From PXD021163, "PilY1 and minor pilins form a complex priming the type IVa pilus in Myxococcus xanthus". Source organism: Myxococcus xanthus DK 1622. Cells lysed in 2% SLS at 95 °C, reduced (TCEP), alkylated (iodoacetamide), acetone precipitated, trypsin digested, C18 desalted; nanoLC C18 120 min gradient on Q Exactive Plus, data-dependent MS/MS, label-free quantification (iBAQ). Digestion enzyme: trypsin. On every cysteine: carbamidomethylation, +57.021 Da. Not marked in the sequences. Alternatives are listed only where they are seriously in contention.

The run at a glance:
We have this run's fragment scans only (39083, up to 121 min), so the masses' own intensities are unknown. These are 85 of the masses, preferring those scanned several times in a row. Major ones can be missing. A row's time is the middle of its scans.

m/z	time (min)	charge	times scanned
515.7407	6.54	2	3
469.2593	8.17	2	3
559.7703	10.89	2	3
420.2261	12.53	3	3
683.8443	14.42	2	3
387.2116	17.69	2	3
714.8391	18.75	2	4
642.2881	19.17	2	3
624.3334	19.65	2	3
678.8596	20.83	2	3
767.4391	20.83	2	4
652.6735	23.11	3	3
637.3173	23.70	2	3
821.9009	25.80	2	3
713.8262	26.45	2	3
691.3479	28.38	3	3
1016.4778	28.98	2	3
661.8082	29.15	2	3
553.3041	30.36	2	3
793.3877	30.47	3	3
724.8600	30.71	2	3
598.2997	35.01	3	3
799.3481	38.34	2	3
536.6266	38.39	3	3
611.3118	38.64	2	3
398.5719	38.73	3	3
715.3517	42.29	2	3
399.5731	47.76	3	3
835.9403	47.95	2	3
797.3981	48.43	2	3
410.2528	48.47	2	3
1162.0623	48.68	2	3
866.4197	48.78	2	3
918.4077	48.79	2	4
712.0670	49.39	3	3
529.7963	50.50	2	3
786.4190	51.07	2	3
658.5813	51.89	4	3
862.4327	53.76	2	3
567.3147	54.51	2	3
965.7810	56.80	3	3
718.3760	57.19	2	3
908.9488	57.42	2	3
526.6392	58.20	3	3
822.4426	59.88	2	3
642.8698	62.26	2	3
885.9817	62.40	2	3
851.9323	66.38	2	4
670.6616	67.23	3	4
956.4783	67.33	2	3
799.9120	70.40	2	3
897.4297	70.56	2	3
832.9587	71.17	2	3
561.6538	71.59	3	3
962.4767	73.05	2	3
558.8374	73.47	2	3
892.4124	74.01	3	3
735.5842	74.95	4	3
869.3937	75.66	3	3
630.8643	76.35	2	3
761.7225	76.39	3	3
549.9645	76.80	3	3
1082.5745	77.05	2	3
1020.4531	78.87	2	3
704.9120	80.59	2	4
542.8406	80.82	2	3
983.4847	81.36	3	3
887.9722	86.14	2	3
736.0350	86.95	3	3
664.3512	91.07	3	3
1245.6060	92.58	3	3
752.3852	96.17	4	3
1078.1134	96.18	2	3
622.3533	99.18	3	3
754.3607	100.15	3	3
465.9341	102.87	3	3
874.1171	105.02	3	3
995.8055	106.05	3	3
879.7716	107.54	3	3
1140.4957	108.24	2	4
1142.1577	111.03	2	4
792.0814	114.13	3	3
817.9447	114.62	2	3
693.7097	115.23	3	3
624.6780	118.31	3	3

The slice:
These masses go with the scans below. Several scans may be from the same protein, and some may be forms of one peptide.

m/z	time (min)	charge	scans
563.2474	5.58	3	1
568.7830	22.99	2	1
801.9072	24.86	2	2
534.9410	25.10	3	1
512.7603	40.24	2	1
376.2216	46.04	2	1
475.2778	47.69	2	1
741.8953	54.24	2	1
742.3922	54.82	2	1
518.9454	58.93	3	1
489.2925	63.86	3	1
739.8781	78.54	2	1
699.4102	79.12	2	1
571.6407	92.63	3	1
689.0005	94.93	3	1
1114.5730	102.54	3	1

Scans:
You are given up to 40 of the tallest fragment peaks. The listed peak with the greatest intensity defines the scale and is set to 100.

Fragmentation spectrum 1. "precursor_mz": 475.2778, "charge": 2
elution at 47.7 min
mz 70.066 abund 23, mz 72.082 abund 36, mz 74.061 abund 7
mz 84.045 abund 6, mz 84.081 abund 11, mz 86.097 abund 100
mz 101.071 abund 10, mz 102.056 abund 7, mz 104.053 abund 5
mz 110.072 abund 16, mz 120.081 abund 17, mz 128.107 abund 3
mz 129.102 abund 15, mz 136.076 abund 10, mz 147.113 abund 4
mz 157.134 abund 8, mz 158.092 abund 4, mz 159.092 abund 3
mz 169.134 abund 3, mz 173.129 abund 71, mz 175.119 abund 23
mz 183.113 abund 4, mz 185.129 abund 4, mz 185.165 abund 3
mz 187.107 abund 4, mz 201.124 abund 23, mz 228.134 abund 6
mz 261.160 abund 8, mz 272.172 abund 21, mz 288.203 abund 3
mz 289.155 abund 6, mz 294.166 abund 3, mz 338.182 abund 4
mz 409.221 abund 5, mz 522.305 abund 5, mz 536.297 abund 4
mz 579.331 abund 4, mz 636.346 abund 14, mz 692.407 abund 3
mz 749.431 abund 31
Peptide call: TVLNLAYR
Chance of being right: 99%
Fragment assignments:
  72.082 V immonium
  74.061 a1
  86.097 L/I immonium
  136.076 Y immonium
  157.134 LA-CO internal
  158.092 y1-NH3
  173.129 a2
  175.119 y1
  183.113 b2-H2O
  185.129 LA internal
  201.124 b2
  228.134 LN internal
  338.182 y2
  409.221 y3
  522.305 y4
  636.346 y5
  749.431 y6

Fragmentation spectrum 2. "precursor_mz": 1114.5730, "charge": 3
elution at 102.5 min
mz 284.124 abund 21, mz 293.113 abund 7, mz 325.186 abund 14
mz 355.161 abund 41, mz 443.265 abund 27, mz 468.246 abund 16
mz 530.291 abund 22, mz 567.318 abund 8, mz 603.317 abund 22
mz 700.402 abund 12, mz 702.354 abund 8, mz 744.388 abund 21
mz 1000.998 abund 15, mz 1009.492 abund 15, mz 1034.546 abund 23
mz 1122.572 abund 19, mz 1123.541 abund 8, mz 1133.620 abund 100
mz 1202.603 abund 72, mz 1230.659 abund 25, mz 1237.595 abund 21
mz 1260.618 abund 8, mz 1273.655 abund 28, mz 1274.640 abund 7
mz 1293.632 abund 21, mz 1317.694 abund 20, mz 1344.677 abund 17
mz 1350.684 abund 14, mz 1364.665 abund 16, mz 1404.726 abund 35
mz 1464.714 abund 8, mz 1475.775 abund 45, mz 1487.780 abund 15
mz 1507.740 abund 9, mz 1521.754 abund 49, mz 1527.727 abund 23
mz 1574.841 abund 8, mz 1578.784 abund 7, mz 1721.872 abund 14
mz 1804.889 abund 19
Peptide call: VPVQEGPVEVVPEGALYAYAAPEFEGLSPAQK
Chance of being right: 90%
Fragment assignments:
  284.124 EGP internal
  325.186 PVQ internal
  355.161 PEGA internal
  443.265 y4
  468.246 PEGAL internal
  530.291 y5
  700.402 y7
  1034.546 b10
  1133.620 b11
  1202.603 y11
  1230.659 b12
  1273.655 y12
  1344.677 y13
  1487.780 b15
  1507.740 y14
  1578.784 y15
Apparently also in the isolation window: VLIVDDVASSGDTLELATALAR (2+), giving y13 1317.694, y14 1404.726, y15 1475.775, y16 1574.841, y18 1804.889

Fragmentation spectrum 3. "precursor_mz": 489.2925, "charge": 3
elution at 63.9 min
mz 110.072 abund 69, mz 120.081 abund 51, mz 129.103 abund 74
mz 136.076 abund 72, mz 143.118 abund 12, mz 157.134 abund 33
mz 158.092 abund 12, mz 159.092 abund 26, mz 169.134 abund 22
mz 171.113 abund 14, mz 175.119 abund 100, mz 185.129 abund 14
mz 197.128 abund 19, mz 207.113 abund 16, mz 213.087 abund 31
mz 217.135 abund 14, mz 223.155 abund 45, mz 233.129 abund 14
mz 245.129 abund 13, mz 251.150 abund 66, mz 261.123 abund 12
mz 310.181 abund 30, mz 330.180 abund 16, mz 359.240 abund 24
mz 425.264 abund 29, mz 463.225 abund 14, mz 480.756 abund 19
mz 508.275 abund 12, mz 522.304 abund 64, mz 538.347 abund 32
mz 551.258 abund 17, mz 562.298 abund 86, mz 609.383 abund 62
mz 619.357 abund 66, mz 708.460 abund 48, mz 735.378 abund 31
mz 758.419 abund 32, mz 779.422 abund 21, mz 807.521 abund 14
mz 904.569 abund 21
Peptide call: HLPDVPVVAIIHR
Chance of being right: 99%
Fragment assignments:
  110.072 H immonium
  143.118 VA-CO internal
  158.092 y1-NH3
  169.134 VP-CO internal
  171.113 VA internal
  175.119 y1
  197.128 VP internal
  213.087 PD internal
  223.155 a2
  251.150 b2
  330.180 b6++
  425.264 y3
  463.225 b4
  508.275 PDVPV internal
  538.347 y4
  562.298 b5
  609.383 y5
  708.460 y6
  758.419 b7
  807.521 y7
  904.569 y8
Apparently also in the isolation window: ALGHQLDLPYLAR (3+), giving b2 185.129, y3 359.240, y4 522.304, y5 619.357, b7 735.378

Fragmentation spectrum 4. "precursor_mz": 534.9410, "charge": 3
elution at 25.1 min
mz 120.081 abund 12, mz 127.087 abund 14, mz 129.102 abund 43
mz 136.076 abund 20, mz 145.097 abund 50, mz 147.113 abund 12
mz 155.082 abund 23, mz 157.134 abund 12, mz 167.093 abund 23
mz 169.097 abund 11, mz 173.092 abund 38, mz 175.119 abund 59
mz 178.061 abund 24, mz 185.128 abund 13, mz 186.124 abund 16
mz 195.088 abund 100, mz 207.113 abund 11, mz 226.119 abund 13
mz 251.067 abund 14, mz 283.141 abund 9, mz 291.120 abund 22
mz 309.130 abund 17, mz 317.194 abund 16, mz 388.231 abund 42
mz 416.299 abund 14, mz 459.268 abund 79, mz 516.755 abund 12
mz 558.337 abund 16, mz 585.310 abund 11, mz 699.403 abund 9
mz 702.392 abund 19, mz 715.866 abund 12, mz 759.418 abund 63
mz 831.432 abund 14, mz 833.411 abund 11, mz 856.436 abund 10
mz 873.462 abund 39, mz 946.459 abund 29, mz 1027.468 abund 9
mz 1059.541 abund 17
Peptide call: ATADGKLDEGSVAAAAR
Chance of being right: 99%
Fragment assignments:
  145.097 a2
  155.082 b2-H2O
  173.092 b2
  175.119 y1
  186.124 GK internal
  226.119 b3-H2O
  317.194 y3
  388.231 y4
  459.268 y5
  558.337 y6
  702.392 y8
  715.866 y15++
  831.432 y9
  946.459 y10
  1027.468 b11-H2O
  1059.541 y11

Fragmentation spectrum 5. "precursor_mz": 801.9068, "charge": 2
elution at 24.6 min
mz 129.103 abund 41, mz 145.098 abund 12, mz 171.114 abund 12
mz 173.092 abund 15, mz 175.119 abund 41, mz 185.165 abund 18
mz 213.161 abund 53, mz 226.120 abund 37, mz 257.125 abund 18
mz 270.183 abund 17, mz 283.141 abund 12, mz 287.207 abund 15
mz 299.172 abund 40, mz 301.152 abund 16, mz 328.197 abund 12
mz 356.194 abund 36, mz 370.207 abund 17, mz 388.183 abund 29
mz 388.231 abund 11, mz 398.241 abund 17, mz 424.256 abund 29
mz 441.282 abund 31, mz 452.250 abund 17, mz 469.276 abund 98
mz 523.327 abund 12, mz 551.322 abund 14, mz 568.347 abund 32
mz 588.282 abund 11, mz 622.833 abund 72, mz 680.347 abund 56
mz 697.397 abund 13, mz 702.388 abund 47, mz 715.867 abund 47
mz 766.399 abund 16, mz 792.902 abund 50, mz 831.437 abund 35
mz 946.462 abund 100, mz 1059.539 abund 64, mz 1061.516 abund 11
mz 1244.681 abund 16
The same neutral mass as scan 4, in a different charge state and at about the same time. The peaks in common include scan 4's b2, y1, y4, y8, y9, y10, y11 and y15++.
Peptide call: ATADGKLDEGSVAAAAR
Chance of being right: 99%
Fragment assignments:
  145.098 a2
  171.114 VA internal
  173.092 b2
  175.119 y1
  226.120 b3-H2O
  301.152 DGK internal
  388.231 y4
  622.833 y13++
  680.347 y14++
  702.388 y8
  715.867 y15++
  766.399 y16++
  792.902 precursor-H2O++
  831.437 y9
  946.462 y10
  1059.539 y11

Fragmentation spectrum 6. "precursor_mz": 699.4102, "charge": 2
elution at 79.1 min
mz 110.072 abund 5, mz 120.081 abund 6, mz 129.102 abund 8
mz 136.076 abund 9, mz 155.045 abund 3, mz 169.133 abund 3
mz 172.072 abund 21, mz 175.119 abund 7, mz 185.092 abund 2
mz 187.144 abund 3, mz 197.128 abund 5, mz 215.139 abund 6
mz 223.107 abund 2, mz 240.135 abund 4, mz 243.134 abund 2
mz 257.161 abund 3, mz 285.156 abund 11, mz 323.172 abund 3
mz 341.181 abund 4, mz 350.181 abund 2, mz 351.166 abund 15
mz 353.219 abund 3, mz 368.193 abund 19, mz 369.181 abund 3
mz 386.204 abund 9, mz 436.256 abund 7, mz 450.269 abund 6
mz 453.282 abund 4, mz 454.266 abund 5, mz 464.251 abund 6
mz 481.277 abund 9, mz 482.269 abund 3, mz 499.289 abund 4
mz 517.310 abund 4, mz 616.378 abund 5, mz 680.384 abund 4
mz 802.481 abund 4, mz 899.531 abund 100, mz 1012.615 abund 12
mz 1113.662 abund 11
Peptide call: GNLTLPSVVALSAR
Chance of being right: 99%
Fragment assignments:
  155.045 b2-NH3
  172.072 b2
  175.119 y1
  185.092 PS internal
  187.144 LT-CO internal
  197.128 LT-H2O internal
  215.139 LT internal
  257.161 a3
  285.156 b3
  368.193 b4-H2O
  369.181 b4-NH3
  386.204 b4
  450.269 y9++
  454.266 PSVVA internal
  481.277 b5-H2O
  499.289 b5
  517.310 y5
  616.378 y6
  802.481 y8
  899.531 y9
  1012.615 y10
  1113.662 y11

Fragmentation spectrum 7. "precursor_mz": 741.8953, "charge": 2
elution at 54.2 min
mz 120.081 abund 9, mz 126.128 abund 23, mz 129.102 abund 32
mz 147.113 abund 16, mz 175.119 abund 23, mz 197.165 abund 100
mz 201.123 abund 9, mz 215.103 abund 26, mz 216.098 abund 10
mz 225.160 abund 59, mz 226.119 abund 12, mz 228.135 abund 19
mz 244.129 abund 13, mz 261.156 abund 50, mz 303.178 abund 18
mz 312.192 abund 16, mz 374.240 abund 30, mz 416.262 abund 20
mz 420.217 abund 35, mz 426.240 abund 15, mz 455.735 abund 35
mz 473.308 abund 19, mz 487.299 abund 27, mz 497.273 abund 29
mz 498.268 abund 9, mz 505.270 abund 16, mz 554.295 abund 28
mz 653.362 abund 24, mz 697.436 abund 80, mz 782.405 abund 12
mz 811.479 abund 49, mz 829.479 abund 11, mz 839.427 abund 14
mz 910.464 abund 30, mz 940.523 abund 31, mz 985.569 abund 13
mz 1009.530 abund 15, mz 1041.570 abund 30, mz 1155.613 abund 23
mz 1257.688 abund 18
Peptide call: VDLNTENPIALQR
Chance of being right: 65%
Next best: VDLNTENPIAIQR (25%)
These differ only by I and L, which have the same mass.
Fragment assignments under the best match:
  175.119 y1
  215.103 b2
  303.178 y2
  416.262 y3
  487.299 y4
  697.436 y6
  811.479 y7
  940.523 y8
  1041.570 y9
  1155.613 y10

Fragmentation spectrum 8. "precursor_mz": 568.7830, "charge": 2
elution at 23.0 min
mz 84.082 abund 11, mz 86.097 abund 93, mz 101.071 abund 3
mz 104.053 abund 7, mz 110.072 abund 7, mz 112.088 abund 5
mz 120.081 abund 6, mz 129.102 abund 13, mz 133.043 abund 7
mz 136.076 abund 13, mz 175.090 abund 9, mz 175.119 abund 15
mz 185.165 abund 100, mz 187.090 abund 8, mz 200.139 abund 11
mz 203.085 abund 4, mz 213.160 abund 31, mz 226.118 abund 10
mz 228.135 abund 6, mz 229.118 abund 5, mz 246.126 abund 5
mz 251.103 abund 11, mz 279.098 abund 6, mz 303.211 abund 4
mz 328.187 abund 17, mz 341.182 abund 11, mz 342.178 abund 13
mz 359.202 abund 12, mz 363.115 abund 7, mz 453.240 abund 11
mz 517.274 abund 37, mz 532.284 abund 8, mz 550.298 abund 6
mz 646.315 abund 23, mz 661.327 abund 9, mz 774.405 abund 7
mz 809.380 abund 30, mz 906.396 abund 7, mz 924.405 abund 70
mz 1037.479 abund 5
Peptide call: VIDYEGTPSR
Chance of being right: 99%
Fragment assignments:
  86.097 L/I immonium
  112.088 R-NH3 immonium
  136.076 Y immonium
  175.119 y1
  185.165 a2
  213.160 b2
  229.118 ID internal
  251.103 DY-CO internal
  279.098 DY internal
  328.187 b3
  342.178 y3-NH3
  359.202 y3
  517.274 y5
  646.315 y6
  809.380 y7
  906.396 y8-H2O
  924.405 y8
Apparently also in the isolation window: MACIEAGATGR (2+), giving b2 203.085, b3 363.115, y6 532.284, y7 661.327, y8 774.405

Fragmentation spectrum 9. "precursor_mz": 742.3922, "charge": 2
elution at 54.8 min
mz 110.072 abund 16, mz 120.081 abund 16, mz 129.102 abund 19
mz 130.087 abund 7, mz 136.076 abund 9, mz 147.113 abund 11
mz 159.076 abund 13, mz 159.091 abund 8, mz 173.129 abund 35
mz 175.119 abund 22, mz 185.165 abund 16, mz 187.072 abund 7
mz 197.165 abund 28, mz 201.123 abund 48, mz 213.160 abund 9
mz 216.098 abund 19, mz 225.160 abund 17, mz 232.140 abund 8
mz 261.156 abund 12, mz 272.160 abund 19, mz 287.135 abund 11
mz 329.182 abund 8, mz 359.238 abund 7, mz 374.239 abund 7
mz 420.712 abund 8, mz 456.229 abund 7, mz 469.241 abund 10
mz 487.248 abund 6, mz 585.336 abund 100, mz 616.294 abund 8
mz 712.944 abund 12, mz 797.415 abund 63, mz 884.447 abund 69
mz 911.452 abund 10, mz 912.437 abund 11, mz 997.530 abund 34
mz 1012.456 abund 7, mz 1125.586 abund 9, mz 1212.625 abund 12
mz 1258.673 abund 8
Peptide call: SLASQLSPDPELAR
Chance of being right: 99%
Fragment assignments:
  159.076 AS internal
  173.129 a2
  175.119 y1
  201.123 b2
  216.098 SQ internal
  272.160 b3
  287.135 ASQ internal
  329.182 SQL internal
  359.238 y3
  469.241 b5-H2O
  487.248 b5
  585.336 y5
  797.415 y7
  884.447 y8
  997.530 y9
  1125.586 y10
  1212.625 y11

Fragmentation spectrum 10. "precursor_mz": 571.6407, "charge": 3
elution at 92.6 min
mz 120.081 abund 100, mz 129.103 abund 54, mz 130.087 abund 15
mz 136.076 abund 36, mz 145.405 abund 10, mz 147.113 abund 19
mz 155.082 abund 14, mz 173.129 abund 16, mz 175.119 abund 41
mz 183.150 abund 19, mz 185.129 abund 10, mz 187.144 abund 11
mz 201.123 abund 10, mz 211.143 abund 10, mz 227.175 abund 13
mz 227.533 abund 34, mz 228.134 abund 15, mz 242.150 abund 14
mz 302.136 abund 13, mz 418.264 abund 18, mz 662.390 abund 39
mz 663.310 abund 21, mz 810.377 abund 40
Peptide call: KEGYQGFIQMLSAIK
Chance of being right: 90%
Fragment assignments:
  120.081 F immonium
  129.103 y1-H2O
  130.087 y1-NH3
  136.076 Y immonium
  147.113 y1
  185.129 AI internal
  201.123 y4-NH3++
  242.150 IQ internal
  418.264 y4
  662.390 y6
  663.310 b6
  810.377 b7

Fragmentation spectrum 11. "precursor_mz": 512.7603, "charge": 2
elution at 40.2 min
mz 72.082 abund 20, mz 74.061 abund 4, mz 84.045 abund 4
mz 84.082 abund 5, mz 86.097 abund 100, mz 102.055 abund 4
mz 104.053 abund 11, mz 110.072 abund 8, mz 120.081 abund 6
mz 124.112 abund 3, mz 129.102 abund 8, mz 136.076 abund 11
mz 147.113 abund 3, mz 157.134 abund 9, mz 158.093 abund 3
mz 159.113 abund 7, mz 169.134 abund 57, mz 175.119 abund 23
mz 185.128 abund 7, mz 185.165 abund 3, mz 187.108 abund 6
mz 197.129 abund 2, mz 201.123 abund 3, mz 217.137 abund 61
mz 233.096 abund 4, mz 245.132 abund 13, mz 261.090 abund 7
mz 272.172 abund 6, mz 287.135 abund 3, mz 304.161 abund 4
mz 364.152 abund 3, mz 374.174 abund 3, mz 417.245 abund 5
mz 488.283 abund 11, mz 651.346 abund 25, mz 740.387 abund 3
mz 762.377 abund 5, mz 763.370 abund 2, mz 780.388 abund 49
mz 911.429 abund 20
Peptide call: IMEYALER
Chance of being right: 99%
Fragment assignments:
  84.045 E-H2O immonium
  86.097 L/I immonium
  102.055 E immonium
  104.053 M immonium
  136.076 Y immonium
  157.134 AL-CO internal
  158.093 y1-NH3
  175.119 y1
  185.128 AL internal
  217.137 a2
  233.096 ME-CO internal
  245.132 b2
  261.090 ME internal
  287.135 y2-NH3
  304.161 y2
  364.152 EYA internal
  374.174 b3
  417.245 y3
  488.283 y4
  651.346 y5
  762.377 y6-H2O
  780.388 y6
  911.429 y7

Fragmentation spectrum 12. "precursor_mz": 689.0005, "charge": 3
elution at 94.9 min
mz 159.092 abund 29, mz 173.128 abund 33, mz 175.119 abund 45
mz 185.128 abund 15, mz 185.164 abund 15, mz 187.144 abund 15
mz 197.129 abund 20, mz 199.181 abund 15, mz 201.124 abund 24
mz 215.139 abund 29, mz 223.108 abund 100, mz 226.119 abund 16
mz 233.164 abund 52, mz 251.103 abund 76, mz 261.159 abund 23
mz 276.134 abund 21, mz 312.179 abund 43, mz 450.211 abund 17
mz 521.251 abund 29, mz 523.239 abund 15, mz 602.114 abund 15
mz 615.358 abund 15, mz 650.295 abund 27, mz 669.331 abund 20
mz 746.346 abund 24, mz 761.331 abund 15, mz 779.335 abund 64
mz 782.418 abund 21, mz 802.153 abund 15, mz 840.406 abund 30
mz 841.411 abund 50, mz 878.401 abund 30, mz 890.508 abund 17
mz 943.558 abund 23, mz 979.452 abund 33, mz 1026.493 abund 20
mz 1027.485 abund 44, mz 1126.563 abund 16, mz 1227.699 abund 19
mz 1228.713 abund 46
Peptide call: LTEECLLQVTVEEASGMR
Chance of being right: 99%
Fragment assignments:
  175.119 y1
  187.144 a2
  197.129 b2-H2O
  215.139 b2
  450.211 y4
  521.251 y5
  650.295 y6
  746.346 b6
  761.331 y7-H2O
  779.335 y7
  841.411 b7-H2O
  878.401 y8
  979.452 y9

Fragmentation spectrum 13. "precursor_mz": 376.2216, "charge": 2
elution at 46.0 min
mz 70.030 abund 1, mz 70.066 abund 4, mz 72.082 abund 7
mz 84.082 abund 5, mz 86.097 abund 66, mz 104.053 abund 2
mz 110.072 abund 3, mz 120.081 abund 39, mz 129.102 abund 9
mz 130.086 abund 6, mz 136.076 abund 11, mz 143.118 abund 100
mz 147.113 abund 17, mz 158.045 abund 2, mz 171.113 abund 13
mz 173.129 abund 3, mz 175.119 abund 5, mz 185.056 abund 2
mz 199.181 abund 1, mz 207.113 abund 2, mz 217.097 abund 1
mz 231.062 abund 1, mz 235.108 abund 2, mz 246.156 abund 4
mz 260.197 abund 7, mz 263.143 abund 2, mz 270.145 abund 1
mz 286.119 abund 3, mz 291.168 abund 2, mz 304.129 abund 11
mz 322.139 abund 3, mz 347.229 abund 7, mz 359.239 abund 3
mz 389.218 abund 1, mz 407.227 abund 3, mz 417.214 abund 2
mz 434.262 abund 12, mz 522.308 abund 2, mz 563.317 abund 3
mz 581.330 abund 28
Peptide call: GLFSSIK
Chance of being right: 99%
Fragment assignments:
  84.082 K-NH3 immonium
  86.097 L/I immonium
  120.081 F immonium
  129.102 y1-H2O
  130.086 y1-NH3
  143.118 a2
  147.113 y1
  171.113 b2
  207.113 FS-CO internal
  217.097 FS-H2O internal
  235.108 FS internal
  260.197 y2
  291.168 y5++
  304.129 FSS-H2O internal
  322.139 FSS internal
  347.229 y3
  434.262 y4
  563.317 y5-H2O
  581.330 y5

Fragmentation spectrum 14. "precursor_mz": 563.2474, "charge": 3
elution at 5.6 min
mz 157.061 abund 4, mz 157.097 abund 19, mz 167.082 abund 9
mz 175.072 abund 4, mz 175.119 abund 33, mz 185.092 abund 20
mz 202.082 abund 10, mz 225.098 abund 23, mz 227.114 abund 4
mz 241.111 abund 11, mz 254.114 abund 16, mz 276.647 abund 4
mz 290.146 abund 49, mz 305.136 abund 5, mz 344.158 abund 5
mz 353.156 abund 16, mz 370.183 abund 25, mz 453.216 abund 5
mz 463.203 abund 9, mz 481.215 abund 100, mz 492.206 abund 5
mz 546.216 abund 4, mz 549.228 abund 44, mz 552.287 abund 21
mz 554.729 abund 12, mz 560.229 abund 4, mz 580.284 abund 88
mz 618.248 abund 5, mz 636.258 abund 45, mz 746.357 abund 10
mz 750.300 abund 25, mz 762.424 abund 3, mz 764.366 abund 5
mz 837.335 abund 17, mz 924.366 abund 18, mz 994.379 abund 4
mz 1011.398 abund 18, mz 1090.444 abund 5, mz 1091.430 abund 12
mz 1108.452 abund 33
Peptide call: HSQQVPSSSNSGSDDR
Chance of being right: 99%
Fragment assignments:
  157.061 SS-H2O internal
  157.097 PS-CO internal
  167.082 PS-H2O internal
  175.072 SS internal
  175.119 y1
  185.092 PS internal
  202.082 SN internal
  225.098 b2
  241.111 b4++
  290.146 y2
  344.158 SQQ internal
  353.156 b3
  463.203 b4-H2O
  481.215 b4
  492.206 y4
  546.216 y11-NH3++
  549.228 y5
  552.287 a5
  554.729 y11++
  560.229 PSSSNS internal
  580.284 b5
  618.248 y6-H2O
  636.258 y6
  746.357 b7-H2O
  750.300 y7
  764.366 b7
  837.335 y8
  924.366 y9
  994.379 y10-NH3
  1011.398 y10
  1090.444 y11-H2O
  1091.430 y11-NH3
  1108.452 y11

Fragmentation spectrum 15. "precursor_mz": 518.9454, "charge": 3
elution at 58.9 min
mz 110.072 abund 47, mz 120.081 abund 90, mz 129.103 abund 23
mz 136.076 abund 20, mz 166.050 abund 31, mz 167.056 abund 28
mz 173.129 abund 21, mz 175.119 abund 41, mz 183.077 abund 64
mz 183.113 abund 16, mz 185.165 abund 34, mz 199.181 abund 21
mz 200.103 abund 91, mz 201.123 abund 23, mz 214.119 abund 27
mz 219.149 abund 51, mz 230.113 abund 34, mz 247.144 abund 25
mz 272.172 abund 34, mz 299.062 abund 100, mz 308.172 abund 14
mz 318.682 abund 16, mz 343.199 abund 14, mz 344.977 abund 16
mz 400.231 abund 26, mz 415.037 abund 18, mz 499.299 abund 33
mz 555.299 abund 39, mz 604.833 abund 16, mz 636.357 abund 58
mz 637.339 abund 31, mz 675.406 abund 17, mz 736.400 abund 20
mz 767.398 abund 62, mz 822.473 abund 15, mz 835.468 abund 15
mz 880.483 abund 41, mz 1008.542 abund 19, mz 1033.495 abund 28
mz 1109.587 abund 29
Peptide call: AQFVTQLMHVQPR
Chance of being right: 99%
Fragment assignments:
  110.072 H immonium
  120.081 F immonium
  173.129 VT-CO internal
  175.119 y1
  183.077 b2-NH3
  183.113 VT-H2O internal
  200.103 b2
  201.123 VT internal
  219.149 FV-CO internal
  230.113 TQ internal
  247.144 FV internal
  272.172 y2
  318.682 y5++
  343.199 TQL internal
  400.231 y3
  499.299 y4
  555.299 y9++
  604.833 y10++
  636.357 y5
  767.398 y6
  880.483 y7
  1008.542 y8
  1109.587 y9

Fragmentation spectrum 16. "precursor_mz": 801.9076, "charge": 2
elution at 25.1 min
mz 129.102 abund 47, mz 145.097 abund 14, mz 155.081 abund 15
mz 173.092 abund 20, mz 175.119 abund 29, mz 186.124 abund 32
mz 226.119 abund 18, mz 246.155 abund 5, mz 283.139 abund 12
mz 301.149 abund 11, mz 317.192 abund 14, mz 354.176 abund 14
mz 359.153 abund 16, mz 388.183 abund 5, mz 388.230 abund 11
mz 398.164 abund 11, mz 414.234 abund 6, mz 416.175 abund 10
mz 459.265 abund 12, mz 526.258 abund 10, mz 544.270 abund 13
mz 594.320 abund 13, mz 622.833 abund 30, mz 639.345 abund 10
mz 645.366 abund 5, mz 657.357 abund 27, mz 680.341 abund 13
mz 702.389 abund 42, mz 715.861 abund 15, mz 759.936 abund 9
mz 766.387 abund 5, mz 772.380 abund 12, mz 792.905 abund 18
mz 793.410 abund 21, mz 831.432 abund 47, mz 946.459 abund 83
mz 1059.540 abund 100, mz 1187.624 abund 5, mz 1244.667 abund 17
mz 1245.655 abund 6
Same neutral mass as scan 4, in a different charge state and at about the same time. The peaks in common include scan 4's y3, y4, y5, y8, y9, y10, y11 and y15++.
Peptide call: ATADGKLDEGSVAAAAR
Chance of being right: 99%
Fragment assignments:
  145.097 a2
  155.081 b2-H2O
  173.092 b2
  175.119 y1
  186.124 GK internal
  226.119 b3-H2O
  246.155 y2
  301.149 DGK internal
  317.192 y3
  359.153 b4
  388.183 a5
  388.230 y4
  398.164 b5-H2O
  414.234 DGKL internal
  416.175 b5
  459.265 y5
  526.258 b6-H2O
  544.270 b6
  594.320 y12++
  622.833 y13++
  639.345 b7-H2O
  645.366 y7
  657.357 b7
  680.341 y14++
  702.389 y8
  715.861 y15++
  766.387 y16++
  772.380 b8
  792.905 precursor-H2O++
  793.410 precursor-H2O++ 13C
  831.432 y9
  946.459 y10
  1059.540 y11
  1187.624 y12
  1244.667 y13

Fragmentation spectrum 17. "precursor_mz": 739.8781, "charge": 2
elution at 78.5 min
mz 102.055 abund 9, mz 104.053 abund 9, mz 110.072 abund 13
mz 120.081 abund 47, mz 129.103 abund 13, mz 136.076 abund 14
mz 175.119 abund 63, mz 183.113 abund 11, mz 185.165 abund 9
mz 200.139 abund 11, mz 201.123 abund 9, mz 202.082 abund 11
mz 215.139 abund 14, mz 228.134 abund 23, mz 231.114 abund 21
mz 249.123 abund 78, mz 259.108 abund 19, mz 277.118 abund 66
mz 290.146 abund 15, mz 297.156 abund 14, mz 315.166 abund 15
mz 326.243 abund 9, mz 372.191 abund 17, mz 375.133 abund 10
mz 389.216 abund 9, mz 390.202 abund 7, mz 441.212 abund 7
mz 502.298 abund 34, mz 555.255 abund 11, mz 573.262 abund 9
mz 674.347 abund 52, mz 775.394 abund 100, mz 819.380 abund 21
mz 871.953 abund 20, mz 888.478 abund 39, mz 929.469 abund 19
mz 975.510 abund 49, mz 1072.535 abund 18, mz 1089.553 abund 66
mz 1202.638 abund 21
Peptide call: EFLNSLTGDLVDR
Chance of being right: 99%
Fragment assignments:
  102.055 a1
  120.081 F immonium
  175.119 y1
  183.113 SL-H2O internal
  200.139 LN-CO internal
  201.123 SL internal
  202.082 NS internal
  215.139 LT internal
  228.134 LN internal
  249.123 a2
  259.108 b2-H2O
  277.118 b2
  290.146 y2
  297.156 LNS-H2O internal
  315.166 LNS internal
  372.191 b3-H2O
  389.216 y3
  390.202 b3
  502.298 y4
  573.262 b5-H2O
  674.347 y6
  775.394 y7
  888.478 y8
  975.510 y9
  1072.535 b10-H2O
  1089.553 y10
  1202.638 y11

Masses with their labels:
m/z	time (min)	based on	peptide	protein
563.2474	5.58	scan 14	HSQQVPSSSNSGSDDR	DnaK family protein (Q1D6Q3)
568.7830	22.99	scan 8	VIDYEGTPSR	Acetyltransferase, GNAT family (Q1D583)
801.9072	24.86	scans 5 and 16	ATADGKLDEGSVAAAAR	secA
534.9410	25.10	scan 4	ATADGKLDEGSVAAAAR	secA
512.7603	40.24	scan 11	IMEYALER	DnaK family protein (Q1D6Q3)
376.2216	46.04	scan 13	GLFSSIK	DnaK family protein (Q1D6Q3)
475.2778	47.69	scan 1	TVLNLAYR	Acetyltransferase, GNAT family (Q1D583)
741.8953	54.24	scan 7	VDLNTENPIALQR (I or L uncertain)	DnaK family protein (Q1D6Q3)
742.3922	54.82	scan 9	SLASQLSPDPELAR	DUF3014 domain-containing protein (Q1D5X0)
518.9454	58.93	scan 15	AQFVTQLMHVQPR	secA
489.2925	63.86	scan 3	HLPDVPVVAIIHR	Acetyltransferase, GNAT family (Q1D583)
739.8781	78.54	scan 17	EFLNSLTGDLVDR	DnaK family protein (Q1D6Q3)
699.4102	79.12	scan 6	GNLTLPSVVALSAR	DnaK family protein (Q1D6Q3)
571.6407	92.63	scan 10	KEGYQGFIQMLSAIK	secA
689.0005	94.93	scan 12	LTEECLLQVTVEEASGMR	DnaK family protein (Q1D6Q3)
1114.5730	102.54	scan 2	VPVQEGPVEVVPEGALYAYAAPEFEGLSPAQK	DUF3014 domain-containing protein (Q1D5X0)

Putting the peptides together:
- Scans 1, 3 and 8: 3 peptides of Acetyltransferase, GNAT family (MXAN_4010, Q1D583). These scans cover residues 98-105, 130-142 and 161-170 of its 177 residues.
- Scans 2 and 9: 2 peptides of DUF3014 domain-containing protein (MXAN_3771, Q1D5X0). These scans cover residues 85-98 and 208-239 of its 271 residues.
- Scans 4, 5, 10, 15 and 16: 3 peptides of Protein translocase subunit SecA (secA, Q1D1H8). These scans cover residues 835-862 and 890-906 of its 940 residues.
- Scans 6, 7, 11, 12, 13, 14 and 17: 7 peptides of DnaK family protein (MXAN_3474, Q1D6Q3). These scans cover residues 35-48, 234-241, 248-260, 302-314, 471-488 and 512-534 of its 540 residues.